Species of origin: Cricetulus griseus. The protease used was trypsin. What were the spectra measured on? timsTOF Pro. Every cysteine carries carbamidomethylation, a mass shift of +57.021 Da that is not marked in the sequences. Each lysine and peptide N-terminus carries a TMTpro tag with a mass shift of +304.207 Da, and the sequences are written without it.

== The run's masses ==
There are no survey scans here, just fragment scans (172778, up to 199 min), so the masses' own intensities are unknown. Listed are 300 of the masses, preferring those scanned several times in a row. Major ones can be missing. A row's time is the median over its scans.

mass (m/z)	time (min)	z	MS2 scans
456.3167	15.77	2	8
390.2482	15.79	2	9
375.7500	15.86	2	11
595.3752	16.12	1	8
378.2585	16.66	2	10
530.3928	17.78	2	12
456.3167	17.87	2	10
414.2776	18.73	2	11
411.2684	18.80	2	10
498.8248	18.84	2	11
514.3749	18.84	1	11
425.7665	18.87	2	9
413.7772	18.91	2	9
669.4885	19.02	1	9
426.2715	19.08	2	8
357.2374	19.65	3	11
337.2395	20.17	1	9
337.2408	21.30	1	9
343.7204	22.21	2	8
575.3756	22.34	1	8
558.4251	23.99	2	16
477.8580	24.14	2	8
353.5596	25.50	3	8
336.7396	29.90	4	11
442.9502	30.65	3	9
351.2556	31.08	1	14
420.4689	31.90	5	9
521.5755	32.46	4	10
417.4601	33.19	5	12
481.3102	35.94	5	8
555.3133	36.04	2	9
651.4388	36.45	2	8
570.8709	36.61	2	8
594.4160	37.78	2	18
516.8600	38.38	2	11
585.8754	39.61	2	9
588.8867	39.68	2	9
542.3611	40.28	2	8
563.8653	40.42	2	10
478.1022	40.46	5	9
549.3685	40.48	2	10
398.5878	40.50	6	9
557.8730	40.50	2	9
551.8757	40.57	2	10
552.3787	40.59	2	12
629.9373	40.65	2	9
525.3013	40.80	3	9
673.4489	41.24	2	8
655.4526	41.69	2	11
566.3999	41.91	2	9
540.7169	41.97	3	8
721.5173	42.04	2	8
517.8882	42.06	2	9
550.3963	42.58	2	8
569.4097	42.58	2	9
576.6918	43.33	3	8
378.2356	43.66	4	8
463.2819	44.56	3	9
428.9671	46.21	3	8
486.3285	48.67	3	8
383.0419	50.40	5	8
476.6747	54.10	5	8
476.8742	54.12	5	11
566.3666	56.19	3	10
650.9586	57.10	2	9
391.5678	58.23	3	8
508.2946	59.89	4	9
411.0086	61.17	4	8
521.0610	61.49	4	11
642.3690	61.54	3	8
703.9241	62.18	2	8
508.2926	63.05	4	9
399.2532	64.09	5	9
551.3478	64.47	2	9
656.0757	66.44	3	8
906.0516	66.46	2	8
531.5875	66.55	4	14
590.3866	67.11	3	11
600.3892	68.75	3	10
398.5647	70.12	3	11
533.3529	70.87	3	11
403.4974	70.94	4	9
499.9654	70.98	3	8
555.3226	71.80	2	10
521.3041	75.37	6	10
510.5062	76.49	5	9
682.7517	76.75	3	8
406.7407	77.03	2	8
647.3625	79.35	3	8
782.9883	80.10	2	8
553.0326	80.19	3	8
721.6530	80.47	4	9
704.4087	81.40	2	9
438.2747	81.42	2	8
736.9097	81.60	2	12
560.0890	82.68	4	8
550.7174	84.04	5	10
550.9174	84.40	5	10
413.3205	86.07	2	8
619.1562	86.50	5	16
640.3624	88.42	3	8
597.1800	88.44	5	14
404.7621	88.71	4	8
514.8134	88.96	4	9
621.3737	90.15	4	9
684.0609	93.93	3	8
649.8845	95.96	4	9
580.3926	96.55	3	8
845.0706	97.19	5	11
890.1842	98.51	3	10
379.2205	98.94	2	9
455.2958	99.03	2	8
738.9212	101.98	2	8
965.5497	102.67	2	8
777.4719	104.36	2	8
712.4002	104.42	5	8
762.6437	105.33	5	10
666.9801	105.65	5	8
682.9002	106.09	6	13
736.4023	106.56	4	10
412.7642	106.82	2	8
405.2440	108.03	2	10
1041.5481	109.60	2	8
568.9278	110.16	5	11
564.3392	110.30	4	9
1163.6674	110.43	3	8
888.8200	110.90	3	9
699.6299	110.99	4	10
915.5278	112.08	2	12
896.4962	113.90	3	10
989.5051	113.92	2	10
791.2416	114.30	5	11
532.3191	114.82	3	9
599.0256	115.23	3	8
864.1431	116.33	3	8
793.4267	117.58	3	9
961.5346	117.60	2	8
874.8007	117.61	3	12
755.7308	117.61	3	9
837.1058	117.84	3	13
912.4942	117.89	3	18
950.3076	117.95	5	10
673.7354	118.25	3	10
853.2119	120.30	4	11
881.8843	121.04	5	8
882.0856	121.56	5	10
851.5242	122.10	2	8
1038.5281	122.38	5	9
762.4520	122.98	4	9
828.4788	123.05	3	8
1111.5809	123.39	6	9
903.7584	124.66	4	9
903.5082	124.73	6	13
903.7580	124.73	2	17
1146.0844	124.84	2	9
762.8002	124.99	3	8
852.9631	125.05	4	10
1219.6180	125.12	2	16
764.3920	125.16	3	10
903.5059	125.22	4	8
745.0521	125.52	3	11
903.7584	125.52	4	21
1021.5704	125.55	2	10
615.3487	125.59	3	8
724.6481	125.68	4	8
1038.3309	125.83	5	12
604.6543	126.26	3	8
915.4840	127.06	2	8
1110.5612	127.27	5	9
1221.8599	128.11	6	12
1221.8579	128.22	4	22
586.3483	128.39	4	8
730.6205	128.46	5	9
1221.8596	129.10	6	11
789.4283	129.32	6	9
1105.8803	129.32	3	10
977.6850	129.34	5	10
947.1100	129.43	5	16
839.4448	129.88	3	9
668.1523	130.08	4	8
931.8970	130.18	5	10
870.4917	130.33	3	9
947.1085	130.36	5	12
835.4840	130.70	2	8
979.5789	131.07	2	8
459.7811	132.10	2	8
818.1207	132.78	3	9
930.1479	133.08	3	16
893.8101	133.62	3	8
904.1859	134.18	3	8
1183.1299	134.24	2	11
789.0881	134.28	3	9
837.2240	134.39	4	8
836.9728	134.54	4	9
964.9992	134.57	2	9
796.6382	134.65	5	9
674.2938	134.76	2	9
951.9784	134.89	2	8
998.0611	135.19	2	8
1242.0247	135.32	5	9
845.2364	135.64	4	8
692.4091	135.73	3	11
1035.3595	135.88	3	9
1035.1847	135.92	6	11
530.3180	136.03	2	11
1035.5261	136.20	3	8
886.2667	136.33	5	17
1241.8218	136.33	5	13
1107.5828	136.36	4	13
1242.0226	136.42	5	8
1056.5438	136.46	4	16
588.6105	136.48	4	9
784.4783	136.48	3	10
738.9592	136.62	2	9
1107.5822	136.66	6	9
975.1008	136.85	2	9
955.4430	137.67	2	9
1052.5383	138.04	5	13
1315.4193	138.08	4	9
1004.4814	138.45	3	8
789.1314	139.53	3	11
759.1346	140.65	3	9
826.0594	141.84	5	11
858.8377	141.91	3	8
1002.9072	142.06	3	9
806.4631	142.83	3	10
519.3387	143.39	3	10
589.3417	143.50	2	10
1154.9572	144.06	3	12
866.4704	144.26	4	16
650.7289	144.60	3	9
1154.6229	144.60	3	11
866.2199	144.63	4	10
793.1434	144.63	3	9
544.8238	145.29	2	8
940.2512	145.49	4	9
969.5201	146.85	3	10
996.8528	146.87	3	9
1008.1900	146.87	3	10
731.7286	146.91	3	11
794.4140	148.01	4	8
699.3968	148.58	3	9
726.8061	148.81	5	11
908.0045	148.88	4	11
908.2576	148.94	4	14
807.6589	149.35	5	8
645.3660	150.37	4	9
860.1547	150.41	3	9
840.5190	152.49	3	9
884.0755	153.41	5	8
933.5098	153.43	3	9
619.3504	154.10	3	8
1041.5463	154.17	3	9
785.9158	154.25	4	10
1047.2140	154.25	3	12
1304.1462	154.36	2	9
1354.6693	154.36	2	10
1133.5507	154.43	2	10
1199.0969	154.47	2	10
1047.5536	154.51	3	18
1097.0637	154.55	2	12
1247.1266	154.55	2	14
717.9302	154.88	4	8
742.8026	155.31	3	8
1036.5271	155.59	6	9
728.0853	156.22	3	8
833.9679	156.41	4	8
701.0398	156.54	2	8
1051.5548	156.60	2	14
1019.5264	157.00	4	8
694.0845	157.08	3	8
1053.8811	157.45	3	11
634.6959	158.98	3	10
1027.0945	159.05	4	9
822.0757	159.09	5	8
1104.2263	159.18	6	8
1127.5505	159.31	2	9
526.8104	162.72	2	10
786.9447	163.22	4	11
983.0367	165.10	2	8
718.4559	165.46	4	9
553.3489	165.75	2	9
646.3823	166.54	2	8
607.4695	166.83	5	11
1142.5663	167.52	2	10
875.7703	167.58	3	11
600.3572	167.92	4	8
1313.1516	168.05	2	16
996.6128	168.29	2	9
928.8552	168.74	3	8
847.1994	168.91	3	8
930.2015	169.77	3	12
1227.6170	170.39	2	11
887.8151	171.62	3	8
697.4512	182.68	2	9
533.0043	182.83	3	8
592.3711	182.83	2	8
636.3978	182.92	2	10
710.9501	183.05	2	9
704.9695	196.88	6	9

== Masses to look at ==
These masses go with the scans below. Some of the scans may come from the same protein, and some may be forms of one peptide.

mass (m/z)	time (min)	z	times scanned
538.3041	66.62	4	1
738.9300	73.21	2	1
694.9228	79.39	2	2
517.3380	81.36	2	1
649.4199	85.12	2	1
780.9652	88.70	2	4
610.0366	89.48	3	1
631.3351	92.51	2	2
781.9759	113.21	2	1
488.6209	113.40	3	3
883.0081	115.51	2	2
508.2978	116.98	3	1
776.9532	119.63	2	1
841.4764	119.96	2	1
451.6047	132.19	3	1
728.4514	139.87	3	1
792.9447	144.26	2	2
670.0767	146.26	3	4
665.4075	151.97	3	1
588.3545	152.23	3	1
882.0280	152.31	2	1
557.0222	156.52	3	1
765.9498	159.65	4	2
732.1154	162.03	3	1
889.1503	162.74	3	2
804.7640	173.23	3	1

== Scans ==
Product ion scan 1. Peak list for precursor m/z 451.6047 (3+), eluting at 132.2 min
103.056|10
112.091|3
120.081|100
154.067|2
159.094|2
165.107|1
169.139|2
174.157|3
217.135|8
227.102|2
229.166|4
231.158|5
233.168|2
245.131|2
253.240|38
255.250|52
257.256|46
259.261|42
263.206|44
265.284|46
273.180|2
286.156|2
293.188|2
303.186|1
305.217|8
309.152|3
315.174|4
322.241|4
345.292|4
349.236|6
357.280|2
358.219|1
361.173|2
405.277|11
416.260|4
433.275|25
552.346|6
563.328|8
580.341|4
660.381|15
Marked peaks: 416.260 -> y3, 563.328 -> y4, 660.381 -> y5, 433.275 -> b1, 580.341 -> b2, 405.277 -> a1, 552.346 -> a2, 120.081 -> immonium F
Call: QFLPFLQR
Reliability: very likely
Lower-ranked matches: nothing close

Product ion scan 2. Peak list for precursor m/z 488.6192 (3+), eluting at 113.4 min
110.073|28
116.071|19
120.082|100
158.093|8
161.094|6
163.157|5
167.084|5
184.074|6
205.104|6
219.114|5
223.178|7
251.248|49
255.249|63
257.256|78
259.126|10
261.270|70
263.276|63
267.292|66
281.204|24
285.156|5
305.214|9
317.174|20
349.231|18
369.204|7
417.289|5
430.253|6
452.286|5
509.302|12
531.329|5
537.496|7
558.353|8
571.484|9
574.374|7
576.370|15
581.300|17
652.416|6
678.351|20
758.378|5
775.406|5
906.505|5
Marked peaks: 581.300 -> y5, 678.351 -> y6, 775.406 -> y7, 576.370 -> b3, 158.093 -> y1-17, 758.378 -> y7-17, 558.353 -> b3-18, 120.082 -> immonium F, 305.214 -> whole tag
Call: LGTLPPAFSTR
Reliability: very likely
Lower-ranked matches: nothing close

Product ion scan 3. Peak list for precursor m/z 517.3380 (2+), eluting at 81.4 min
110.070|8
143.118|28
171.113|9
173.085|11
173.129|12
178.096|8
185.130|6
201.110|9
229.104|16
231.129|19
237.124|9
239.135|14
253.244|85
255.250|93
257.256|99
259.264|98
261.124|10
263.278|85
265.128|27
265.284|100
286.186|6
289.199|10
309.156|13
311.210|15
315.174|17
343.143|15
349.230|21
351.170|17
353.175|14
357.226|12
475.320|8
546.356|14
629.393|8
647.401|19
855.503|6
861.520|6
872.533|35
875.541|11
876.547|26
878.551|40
Marked peaks: 475.320 -> b2, 546.356 -> b3, 647.401 -> b4, 629.393 -> b4-18
Call: GLATVIR
Reliability: very likely
Lower-ranked matches: nothing close

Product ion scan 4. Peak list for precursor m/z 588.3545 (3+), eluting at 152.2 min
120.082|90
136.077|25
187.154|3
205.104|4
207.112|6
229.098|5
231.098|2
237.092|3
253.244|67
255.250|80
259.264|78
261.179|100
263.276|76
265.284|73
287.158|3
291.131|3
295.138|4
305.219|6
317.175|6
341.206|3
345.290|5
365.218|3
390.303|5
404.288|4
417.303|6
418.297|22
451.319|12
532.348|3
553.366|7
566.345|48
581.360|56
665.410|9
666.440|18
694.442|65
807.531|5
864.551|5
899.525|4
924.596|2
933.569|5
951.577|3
Marked peaks: 451.319 -> y1, 566.345 -> y2, 665.410 -> y3, 899.525 -> y5, 418.297 -> b1, 581.360 -> b2, 694.442 -> b3, 807.531 -> b4, 864.551 -> b5, 951.577 -> b6, 933.569 -> b6-18, 390.303 -> a1, 553.366 -> a2, 666.440 -> a3, 120.082 -> immonium F, 136.077 -> immonium Y
Call: IYIIGSFVDK
Reliability: near certain
Lower-ranked matches: nothing close

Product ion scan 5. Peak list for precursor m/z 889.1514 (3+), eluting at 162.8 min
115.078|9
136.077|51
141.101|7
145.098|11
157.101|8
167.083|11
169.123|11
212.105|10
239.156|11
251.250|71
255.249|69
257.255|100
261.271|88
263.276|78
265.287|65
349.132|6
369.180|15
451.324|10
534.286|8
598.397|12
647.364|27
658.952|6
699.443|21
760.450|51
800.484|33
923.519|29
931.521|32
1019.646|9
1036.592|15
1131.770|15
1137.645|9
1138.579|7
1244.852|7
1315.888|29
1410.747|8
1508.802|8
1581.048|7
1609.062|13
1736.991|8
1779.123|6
Marked peaks: 451.324 -> y1, 598.397 -> y2, 699.443 -> y3, 800.484 -> y4, 931.521 -> y5, 534.286 -> b2, 647.364 -> b3, 760.450 -> b4, 923.519 -> b5, 1036.592 -> b6, 1137.645 -> b7, 1410.747 -> b10, 136.077 -> immonium Y
Call: DNIIYLTADSPNIMTTFK
Reliability: near certain
Lower-ranked matches: nothing close

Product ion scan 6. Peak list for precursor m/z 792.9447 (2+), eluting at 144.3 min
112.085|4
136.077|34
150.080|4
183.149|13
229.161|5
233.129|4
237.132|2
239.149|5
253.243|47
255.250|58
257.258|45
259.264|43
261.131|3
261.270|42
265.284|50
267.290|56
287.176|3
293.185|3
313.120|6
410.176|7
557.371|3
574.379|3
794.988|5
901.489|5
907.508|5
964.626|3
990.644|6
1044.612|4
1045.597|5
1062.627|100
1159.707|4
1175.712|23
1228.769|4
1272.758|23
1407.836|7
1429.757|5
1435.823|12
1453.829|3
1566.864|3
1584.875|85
Marked peaks: 313.120 -> y2, 410.176 -> y3, 1062.627 -> b6, 1175.712 -> b7, 1272.758 -> b8, 1435.823 -> b9, 557.371 -> b2-17, 1044.612 -> b6-18, 1045.597 -> b6-17, 1407.836 -> a9, 1584.875 -> precursor, 136.077 -> immonium Y
Call: LRPLYDIPYM
Reliability: toss-up
Lower-ranked matches: nothing close

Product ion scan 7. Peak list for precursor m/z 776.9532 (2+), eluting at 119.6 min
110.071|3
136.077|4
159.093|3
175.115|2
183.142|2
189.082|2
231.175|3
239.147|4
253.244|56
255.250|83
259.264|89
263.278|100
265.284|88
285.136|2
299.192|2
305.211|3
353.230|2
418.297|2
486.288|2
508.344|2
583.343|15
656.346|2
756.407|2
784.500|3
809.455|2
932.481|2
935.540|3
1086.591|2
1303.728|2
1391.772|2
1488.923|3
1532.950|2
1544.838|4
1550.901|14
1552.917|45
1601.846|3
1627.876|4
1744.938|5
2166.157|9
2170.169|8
Marked peaks: 508.344 -> y2, 784.500 -> y4, 656.346 -> b3, 932.481 -> b5, 136.077 -> immonium Y
Call: YGMIYLGK
Reliability: toss-up
Lower-ranked matches: nothing close

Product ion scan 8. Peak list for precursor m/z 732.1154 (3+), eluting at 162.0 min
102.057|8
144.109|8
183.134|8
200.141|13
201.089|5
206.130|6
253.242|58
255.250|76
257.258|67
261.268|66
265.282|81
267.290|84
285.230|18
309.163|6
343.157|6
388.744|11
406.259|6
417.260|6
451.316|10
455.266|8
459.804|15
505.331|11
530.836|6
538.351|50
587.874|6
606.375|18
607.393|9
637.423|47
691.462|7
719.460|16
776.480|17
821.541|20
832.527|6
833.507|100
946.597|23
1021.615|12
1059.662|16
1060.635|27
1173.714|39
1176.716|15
Marked peaks: 451.316 -> y1, 538.351 -> y2, 637.423 -> y3, 821.541 -> y5, 1021.615 -> y7, 406.259 -> b1, 505.331 -> b2, 606.375 -> b3, 719.460 -> b4, 776.480 -> b5, 833.507 -> b6, 946.597 -> b7, 1060.635 -> b8, 1173.714 -> b9, 691.462 -> a4
Call: TVTIGGINIAEALVSK
Reliability: near certain
Lower-ranked matches: nothing close

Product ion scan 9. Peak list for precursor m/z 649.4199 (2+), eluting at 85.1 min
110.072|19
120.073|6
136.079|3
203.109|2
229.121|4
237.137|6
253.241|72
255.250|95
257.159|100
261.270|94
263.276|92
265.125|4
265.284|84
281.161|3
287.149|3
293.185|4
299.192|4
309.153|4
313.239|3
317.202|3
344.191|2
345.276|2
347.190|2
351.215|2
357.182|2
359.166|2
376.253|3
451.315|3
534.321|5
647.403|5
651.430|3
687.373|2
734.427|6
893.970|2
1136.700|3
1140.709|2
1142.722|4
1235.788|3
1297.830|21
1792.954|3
Marked peaks: 451.315 -> y1, 651.430 -> y3, 376.253 -> b1, 534.321 -> b3, 647.403 -> b4, 734.427 -> b5, 1297.830 -> precursor
Call: ASAISIK
Reliability: very likely
Lower-ranked matches: nothing close

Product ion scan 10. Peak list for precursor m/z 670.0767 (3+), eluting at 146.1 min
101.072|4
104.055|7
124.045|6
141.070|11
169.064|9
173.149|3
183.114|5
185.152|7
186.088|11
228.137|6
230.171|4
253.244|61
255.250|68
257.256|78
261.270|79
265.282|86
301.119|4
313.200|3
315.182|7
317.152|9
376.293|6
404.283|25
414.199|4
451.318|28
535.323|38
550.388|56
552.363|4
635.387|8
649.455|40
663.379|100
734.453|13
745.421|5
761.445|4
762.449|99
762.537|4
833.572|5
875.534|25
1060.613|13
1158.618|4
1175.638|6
Marked peaks: 451.318 -> y1, 550.388 -> y2, 649.455 -> y3, 762.537 -> y4, 833.572 -> y5, 404.283 -> b1, 535.323 -> b2, 663.379 -> b3, 762.449 -> b4, 875.534 -> b5, 1060.613 -> b7, 1175.638 -> b8, 745.421 -> b4-17, 1158.618 -> b8-17, 635.387 -> a3, 734.453 -> a4, 186.088 -> int(NA), 414.199 -> int(LNAD), 101.072 -> immonium Q, 104.055 -> immonium M
Call: VMQVLNADAIVVK
Reliability: near certain
Lower-ranked matches: nothing close

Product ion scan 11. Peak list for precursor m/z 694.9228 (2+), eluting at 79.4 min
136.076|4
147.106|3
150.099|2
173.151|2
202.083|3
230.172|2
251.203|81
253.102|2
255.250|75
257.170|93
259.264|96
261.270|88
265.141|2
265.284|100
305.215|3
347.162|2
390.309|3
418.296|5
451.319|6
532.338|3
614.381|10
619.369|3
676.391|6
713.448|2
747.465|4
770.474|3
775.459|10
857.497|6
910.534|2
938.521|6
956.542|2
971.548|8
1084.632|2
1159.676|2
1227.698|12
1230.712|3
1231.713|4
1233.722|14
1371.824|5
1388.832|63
Marked peaks: 451.319 -> y1, 614.381 -> y2, 713.448 -> y3, 770.474 -> y4, 857.497 -> y5, 971.548 -> y6, 418.296 -> b1, 532.338 -> b2, 619.369 -> b3, 676.391 -> b4, 775.459 -> b5, 938.521 -> b6, 747.465 -> a5, 1388.832 -> precursor, 136.076 -> immonium Y, 305.215 -> whole tag
Call: LNSGVYK
Reliability: very likely
Lower-ranked matches: nothing close

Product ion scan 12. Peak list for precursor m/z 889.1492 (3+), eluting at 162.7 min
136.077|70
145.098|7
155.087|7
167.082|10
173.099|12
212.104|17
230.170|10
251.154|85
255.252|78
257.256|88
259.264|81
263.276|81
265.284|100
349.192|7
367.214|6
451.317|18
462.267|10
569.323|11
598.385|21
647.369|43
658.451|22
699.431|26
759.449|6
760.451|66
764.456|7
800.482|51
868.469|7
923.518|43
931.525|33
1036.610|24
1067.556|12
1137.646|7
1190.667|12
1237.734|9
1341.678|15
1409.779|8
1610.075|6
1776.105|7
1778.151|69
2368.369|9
Same precursor as scan 5 and at about the same time. Shared peaks include that scan's b5, b6, b7, y1, y2, y3, y4 and y5.
Marked peaks: 451.317 -> y1, 598.385 -> y2, 699.431 -> y3, 800.482 -> y4, 931.525 -> y5, 647.369 -> b3, 760.451 -> b4, 923.518 -> b5, 1036.610 -> b6, 1137.646 -> b7, 1190.667 -> b8-18, 136.077 -> immonium Y
Call: DNIIYLTADSPNIMTTFK
Reliability: near certain
Lower-ranked matches: nothing close

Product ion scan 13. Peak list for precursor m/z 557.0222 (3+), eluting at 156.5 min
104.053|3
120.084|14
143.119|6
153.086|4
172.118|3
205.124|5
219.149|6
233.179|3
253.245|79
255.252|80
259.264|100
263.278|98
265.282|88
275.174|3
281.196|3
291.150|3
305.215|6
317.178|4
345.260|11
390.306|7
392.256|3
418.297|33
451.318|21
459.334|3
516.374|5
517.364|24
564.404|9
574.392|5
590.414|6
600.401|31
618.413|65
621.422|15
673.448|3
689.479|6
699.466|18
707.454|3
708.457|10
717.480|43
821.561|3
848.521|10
Marked peaks: 451.318 -> y1, 564.404 -> y2, 621.422 -> y3, 708.457 -> y4, 418.297 -> b1, 517.364 -> b2, 618.413 -> b3, 717.480 -> b4, 848.521 -> b5, 600.401 -> b3-18, 699.466 -> b4-18, 390.306 -> a1, 590.414 -> a3, 104.053 -> immonium M, 305.215 -> whole tag
Call: LVTVMLSGIK
Reliability: near certain
Lower-ranked matches: nothing close

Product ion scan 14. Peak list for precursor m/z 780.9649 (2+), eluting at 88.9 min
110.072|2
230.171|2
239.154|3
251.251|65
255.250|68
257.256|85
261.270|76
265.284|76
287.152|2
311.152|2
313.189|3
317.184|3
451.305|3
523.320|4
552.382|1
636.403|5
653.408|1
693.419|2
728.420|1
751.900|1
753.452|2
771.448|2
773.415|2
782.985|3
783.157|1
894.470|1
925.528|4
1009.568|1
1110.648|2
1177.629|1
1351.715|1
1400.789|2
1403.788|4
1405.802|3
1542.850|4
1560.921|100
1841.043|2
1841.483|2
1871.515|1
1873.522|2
Marked peaks: 653.408 -> y3, 925.528 -> y6, 523.320 -> b2, 636.403 -> b3, 693.419 -> b4, 1009.568 -> b7, 1560.921 -> precursor
Call: FAIGSQTTK
Reliability: likely
Lower-ranked matches: nothing close

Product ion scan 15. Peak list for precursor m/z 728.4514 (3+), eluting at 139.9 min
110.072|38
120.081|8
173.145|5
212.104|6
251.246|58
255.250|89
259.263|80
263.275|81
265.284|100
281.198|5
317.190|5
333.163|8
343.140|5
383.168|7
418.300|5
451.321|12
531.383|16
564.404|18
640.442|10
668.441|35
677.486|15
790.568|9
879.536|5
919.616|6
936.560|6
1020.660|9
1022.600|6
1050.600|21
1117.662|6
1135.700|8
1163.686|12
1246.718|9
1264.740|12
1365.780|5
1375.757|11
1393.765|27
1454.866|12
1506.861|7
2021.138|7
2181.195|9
Marked peaks: 451.321 -> y1, 564.404 -> y2, 677.486 -> y3, 790.568 -> y4, 919.616 -> y5, 1020.660 -> y6, 418.300 -> b1, 531.383 -> b2, 668.441 -> b3, 879.536 -> b5, 936.560 -> b6, 1050.600 -> b7, 1163.686 -> b8, 1264.740 -> b9, 1393.765 -> b10, 1506.861 -> b11, 1246.718 -> b9-18, 1375.757 -> b10-18, 640.442 -> a3, 1022.600 -> a7, 1365.780 -> a10, 383.168 -> int(PNGN), 110.072 -> immonium H
Call: ILHPNGNITELLLK
Reliability: near certain
Lower-ranked matches: nothing close

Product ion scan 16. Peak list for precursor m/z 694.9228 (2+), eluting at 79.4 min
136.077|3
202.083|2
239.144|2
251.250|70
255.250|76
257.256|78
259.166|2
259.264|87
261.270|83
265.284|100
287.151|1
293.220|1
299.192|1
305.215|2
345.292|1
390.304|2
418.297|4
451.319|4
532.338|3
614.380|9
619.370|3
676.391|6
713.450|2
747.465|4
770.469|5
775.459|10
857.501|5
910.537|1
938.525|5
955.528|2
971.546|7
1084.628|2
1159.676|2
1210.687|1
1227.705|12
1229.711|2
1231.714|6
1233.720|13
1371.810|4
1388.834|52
Same precursor as scan 11 and at about the same time. The peaks in common include scan 11's b5, b6, y1, y2, y3, y4, y5 and y6.
Marked peaks: 451.319 -> y1, 614.380 -> y2, 713.450 -> y3, 770.469 -> y4, 857.501 -> y5, 971.546 -> y6, 418.297 -> b1, 532.338 -> b2, 619.370 -> b3, 676.391 -> b4, 775.459 -> b5, 938.525 -> b6, 390.304 -> a1, 747.465 -> a5, 1388.834 -> precursor, 136.077 -> immonium Y, 305.215 -> whole tag
Call: LNSGVYK
Reliability: very likely
Lower-ranked matches: nothing close

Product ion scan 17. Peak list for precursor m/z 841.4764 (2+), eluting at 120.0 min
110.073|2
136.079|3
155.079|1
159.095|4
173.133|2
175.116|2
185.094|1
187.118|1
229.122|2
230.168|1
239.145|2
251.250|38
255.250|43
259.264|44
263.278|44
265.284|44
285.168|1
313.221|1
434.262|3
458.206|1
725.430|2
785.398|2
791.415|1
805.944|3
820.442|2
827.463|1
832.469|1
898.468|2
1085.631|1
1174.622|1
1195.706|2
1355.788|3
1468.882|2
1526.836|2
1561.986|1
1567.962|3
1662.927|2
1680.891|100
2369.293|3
Marked peaks: 1085.631 -> y7, 434.262 -> b1, 898.468 -> b5, 1174.622 -> b7, 832.469 -> precursor-18(2+)
Call: EYGMIYLGK
Reliability: very likely
Lower-ranked matches: nothing close

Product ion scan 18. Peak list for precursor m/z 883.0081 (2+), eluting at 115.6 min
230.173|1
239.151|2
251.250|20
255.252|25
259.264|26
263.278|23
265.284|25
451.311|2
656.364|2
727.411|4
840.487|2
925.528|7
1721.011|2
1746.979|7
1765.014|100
Marked peaks: 451.311 -> y1, 925.528 -> y6, 656.364 -> b3, 727.411 -> b4, 840.487 -> b5
Call: FGFAIGSQTTK
Reliability: very likely
Lower-ranked matches: nothing close

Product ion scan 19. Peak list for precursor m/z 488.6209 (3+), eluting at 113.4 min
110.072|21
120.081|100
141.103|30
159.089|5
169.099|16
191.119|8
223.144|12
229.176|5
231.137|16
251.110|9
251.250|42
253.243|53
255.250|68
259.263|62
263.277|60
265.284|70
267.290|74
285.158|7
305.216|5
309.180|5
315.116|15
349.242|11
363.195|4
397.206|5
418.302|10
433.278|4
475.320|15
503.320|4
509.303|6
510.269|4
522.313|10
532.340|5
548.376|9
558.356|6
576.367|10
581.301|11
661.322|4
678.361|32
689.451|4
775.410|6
Same precursor as scan 2 and at about the same time. The peaks in common include that scan's b3, y5, y6 and y7.
Marked peaks: 363.195 -> y3, 510.269 -> y4, 581.301 -> y5, 678.361 -> y6, 775.410 -> y7, 418.302 -> b1, 475.320 -> b2, 576.367 -> b3, 689.451 -> b4, 661.322 -> y6-17, 558.356 -> b3-18, 548.376 -> a3, 120.081 -> immonium F, 305.216 -> whole tag
Call: LGTLPPAFSTR
Reliability: near certain
Lower-ranked matches: nothing close

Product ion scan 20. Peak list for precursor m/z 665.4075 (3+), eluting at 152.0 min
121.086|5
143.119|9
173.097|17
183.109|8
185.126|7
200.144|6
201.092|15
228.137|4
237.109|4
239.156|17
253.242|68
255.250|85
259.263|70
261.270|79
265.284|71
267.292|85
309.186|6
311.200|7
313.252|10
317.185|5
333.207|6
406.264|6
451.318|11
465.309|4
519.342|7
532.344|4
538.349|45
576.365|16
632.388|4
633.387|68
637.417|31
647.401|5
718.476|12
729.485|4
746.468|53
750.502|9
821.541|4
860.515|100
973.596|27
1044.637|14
Relative to scan 8, this peptide measures about 200.12 Da lighter. The peaks in common include scan 8's b1, y1, y2, y3 and y5. Moved by the same mass: scan 8's b4 to 519.342 (b2 here), b5 to 576.365 (b3 here), b6 to 633.387 (b4 here), b7 to 746.468 (b5 here), b8 to 860.515 (b6 here).
Marked peaks: 451.318 -> y1, 538.349 -> y2, 637.417 -> y3, 750.502 -> y4, 821.541 -> y5, 406.264 -> b1, 519.342 -> b2, 576.365 -> b3, 633.387 -> b4, 746.468 -> b5, 860.515 -> b6, 973.596 -> b7, 1044.637 -> b8, 718.476 -> a5
Call: TIGGINIAEALVSK
Reliability: near certain
Lower-ranked matches: nothing close

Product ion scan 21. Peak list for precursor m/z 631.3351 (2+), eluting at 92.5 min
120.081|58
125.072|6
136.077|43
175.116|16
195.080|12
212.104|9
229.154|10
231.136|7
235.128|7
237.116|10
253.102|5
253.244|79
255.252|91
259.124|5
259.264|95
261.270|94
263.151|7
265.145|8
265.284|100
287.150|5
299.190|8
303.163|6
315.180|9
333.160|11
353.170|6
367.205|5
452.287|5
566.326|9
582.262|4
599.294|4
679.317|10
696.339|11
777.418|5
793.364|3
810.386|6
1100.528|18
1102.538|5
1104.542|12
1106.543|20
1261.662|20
Marked peaks: 175.116 -> y1, 599.294 -> y4, 696.339 -> y5, 810.386 -> y6, 452.287 -> b1, 566.326 -> b2, 777.418 -> b4, 582.262 -> y4-17, 679.317 -> y5-17, 793.364 -> y6-17, 1261.662 -> precursor, 120.081 -> immonium F, 136.077 -> immonium Y
Call: FNPNFYR
Reliability: near certain
Lower-ranked matches: nothing close

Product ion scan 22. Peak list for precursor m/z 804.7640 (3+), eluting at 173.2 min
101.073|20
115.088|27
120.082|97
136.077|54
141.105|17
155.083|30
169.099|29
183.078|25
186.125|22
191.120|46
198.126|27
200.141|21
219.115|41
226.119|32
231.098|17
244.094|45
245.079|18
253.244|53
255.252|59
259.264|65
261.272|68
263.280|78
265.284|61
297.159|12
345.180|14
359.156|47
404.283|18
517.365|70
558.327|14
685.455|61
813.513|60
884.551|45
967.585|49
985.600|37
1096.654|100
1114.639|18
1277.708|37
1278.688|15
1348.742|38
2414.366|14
Marked peaks: 359.156 -> y3, 404.283 -> b1, 517.365 -> b2, 685.455 -> b4, 813.513 -> b5, 884.551 -> b6, 985.600 -> b7, 1114.639 -> b8, 1277.708 -> b9, 1348.742 -> b10, 244.094 -> y2-18, 245.079 -> y2-17, 967.585 -> b7-18, 226.119 -> int(PQ), 231.098 -> int(TE), 120.082 -> immonium F, 136.077 -> immonium Y
Call: VLPAQATEYAFAFIQVPQD
Reliability: near certain
Lower-ranked matches: nothing close

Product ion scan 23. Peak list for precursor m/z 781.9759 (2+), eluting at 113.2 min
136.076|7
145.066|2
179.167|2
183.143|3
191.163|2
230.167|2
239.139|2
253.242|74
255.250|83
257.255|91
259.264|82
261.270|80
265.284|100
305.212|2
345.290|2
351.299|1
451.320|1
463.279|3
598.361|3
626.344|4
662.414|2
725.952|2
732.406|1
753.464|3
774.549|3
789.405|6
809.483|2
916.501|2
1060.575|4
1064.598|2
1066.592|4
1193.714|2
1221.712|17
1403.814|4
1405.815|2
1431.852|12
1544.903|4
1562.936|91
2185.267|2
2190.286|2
Marked peaks: 774.549 -> y4, 463.279 -> b2, 626.344 -> b3, 789.405 -> b4, 1221.712 -> b5, 1431.852 -> b7, 598.361 -> a3, 1193.714 -> a5, 1562.936 -> precursor, 136.076 -> immonium Y, 305.212 -> whole tag
Call: SAYYKPLL
Reliability: likely
Lower-ranked matches: nothing close

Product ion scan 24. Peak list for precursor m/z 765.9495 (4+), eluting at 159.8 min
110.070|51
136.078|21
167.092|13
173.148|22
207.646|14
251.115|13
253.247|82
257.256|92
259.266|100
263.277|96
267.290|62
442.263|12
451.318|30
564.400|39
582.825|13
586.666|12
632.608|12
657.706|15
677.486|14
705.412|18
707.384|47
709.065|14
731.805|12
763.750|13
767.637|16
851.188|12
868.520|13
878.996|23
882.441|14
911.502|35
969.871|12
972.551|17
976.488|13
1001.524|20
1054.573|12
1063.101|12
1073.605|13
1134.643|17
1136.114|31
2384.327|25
Relative to scan 15, this peptide measures about 877.44 Da heavier. The peaks in common include scan 15's y1, y2 and y3. Shifted by that mass: scan 15's b11 to 2384.327 (b19 here).
Marked peaks: 451.318 -> y1, 564.400 -> y2, 677.486 -> y3, 911.502 -> b5, 878.996 -> b13(2+), 1136.114 -> b18(2+), 2384.327 -> b19, 582.825 -> b8-18(2+), 110.070 -> immonium H
Call: HNQNILGTILHPNGNITELLLK
Reliability: very likely
Lower-ranked matches: nothing close

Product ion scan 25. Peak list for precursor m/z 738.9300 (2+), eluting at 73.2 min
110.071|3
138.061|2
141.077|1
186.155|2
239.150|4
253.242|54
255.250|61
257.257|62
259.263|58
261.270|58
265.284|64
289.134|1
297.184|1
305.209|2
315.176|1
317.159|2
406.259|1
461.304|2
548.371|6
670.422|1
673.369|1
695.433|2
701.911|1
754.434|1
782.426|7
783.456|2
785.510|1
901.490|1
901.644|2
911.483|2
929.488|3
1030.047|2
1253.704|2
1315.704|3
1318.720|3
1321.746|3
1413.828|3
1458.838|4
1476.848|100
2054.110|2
Marked peaks: 548.371 -> y2, 695.433 -> y3, 406.259 -> b1, 782.426 -> b5, 929.488 -> b6, 911.483 -> b6-18, 901.490 -> a6, 1476.848 -> precursor
Call: TTTSSFPK
Reliability: very likely
Lower-ranked matches: nothing close

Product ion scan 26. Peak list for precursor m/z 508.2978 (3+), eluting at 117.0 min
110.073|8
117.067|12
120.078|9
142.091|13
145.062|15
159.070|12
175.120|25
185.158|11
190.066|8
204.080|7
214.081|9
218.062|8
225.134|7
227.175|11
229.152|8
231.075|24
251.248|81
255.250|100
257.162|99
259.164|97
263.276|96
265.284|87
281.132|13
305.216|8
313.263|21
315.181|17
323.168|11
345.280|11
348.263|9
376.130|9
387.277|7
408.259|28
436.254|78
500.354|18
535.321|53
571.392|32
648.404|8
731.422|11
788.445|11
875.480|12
Marked peaks: 175.120 -> y1, 387.277 -> y3, 500.354 -> y4, 571.392 -> y5, 731.422 -> y6, 788.445 -> y7, 875.480 -> y8, 436.254 -> b1, 535.321 -> b2, 648.404 -> b3, 257.162 -> y2-17, 408.259 -> a1, 376.130 -> int(SGCA), 305.216 -> whole tag
Call: MVLSGCAIIVR
Reliability: near certain
Lower-ranked matches: nothing close

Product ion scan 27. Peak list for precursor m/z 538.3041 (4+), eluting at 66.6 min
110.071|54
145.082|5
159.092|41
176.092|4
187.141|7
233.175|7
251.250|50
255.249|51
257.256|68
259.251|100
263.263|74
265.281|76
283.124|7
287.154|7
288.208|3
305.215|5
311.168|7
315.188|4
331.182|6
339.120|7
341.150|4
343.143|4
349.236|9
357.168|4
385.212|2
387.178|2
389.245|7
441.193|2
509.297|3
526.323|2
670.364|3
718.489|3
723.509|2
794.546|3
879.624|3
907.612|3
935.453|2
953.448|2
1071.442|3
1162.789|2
Marked peaks: 288.208 -> y2, 389.245 -> y3, 670.364 -> y6, 794.546 -> b2, 907.612 -> b3, 953.448 -> y9-17, 879.624 -> a3, 110.071 -> immonium H, 159.092 -> immonium W, 305.215 -> whole tag
Call: KGIWSEGNGSHTIR
Reliability: very likely
Lower-ranked matches: nothing close

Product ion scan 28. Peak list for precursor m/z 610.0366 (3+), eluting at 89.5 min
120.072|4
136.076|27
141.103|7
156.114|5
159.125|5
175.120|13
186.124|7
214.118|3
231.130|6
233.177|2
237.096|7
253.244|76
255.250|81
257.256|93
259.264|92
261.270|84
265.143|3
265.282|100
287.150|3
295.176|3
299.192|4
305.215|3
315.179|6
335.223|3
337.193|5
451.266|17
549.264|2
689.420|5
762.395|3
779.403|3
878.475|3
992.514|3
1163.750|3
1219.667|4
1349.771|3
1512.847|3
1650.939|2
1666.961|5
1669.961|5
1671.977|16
Marked peaks: 175.120 -> y1, 451.266 -> y3, 779.403 -> y6, 878.475 -> y7, 992.514 -> y8, 689.420 -> b7(2+), 549.264 -> y4-17, 136.076 -> immonium Y, 305.215 -> whole tag
Call: KVNVNVDYIR
Reliability: very likely
Lower-ranked matches: nothing close

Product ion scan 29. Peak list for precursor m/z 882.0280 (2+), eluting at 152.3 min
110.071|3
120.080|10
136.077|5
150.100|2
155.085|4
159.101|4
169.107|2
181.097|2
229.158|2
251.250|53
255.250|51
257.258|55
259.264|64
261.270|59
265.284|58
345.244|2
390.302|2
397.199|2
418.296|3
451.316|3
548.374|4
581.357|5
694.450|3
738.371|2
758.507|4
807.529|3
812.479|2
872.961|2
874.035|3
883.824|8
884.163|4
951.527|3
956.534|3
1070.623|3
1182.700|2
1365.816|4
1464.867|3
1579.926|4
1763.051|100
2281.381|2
Same neutral mass as scan 4, in a different charge state and at about the same time. Recurring here: that scan's b1, b2, b3, b4 and y1.
Marked peaks: 451.316 -> y1, 812.479 -> y4, 956.534 -> y6, 1182.700 -> y8, 418.296 -> b1, 581.357 -> b2, 694.450 -> b3, 807.529 -> b4, 390.302 -> a1, 1763.051 -> precursor, 120.080 -> immonium F, 136.077 -> immonium Y
Call: IYIIGSFVDK
Reliability: very likely
Lower-ranked matches: nothing close

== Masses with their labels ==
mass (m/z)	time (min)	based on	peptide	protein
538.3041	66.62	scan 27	KGIWSEGNGSHTIR	Snd1
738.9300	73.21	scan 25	TTTSSFPK	PEST proteolytic signal-containing nuclear protein (G3HSH0)
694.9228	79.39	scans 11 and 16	LNSGVYK	Snd1
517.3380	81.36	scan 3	GLATVIR	Snd1
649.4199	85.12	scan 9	ASAISIK	PEST proteolytic signal-containing nuclear protein (G3HSH0)
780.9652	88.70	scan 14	FAIGSQTTK (uncertain)	PEST proteolytic signal-containing nuclear protein (G3HSH0), if the peptide is right
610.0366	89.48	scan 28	KVNVNVDYIR	Snd1
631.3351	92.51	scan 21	FNPNFYR	Ube2z
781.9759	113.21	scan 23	SAYYKPLL (uncertain)	Snd1, if the peptide is right
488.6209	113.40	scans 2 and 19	LGTLPPAFSTR	Snd1
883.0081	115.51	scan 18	FGFAIGSQTTK	PEST proteolytic signal-containing nuclear protein (G3HSH0)
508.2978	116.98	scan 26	MVLSGCAIIVR	Snd1
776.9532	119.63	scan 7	YGMIYLGK (only a guess)	Snd1, if the peptide is right
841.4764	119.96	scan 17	EYGMIYLGK	Snd1
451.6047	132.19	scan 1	QFLPFLQR	Snd1
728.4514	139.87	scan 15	ILHPNGNITELLLK	Snd1
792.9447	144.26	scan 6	LRPLYDIPYM (uncertain)	Snd1, if the peptide is right
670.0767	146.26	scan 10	VMQVLNADAIVVK	Snd1
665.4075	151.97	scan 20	TIGGINIAEALVSK	Snd1
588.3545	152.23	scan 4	IYIIGSFVDK	PEST proteolytic signal-containing nuclear protein (G3HSH0)
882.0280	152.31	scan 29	IYIIGSFVDK	PEST proteolytic signal-containing nuclear protein (G3HSH0)
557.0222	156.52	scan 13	LVTVMLSGIK	Snd1
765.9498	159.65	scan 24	HNQNILGTILHPNGNITELLLK	Snd1
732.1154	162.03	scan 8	TVTIGGINIAEALVSK	Snd1
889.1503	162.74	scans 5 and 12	DNIIYLTADSPNIMTTFK	PEST proteolytic signal-containing nuclear protein (G3HSH0)
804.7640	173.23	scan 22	VLPAQATEYAFAFIQVPQD	Snd1

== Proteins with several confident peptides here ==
- Scans 1, 2, 3, 8, 10, 11, 13, 15, 16, 17, 19, 20, 22, 24, 26, 27 and 28: 15 peptides of Staphylococcal nuclease domain-containing protein (Snd1, A0A9J7JA06). These scans cover residues 26-36, 108-116, 161-174, 218-227, 269-290, 347-366, 414-423, 442-464, 516-523 and 788-817 of its 921 residues. Scans 6, 7 and 23 may belong here too.
- Scans 4, 5, 9, 12, 18, 25 and 29: 5 peptides of PEST proteolytic signal-containing nuclear protein (I79_013801, G3HSH0). These scans cover residues 290-307, 311-320, 405-412, 454-464 and 466-472 of its 525 residues. Scan 14 may belong here too.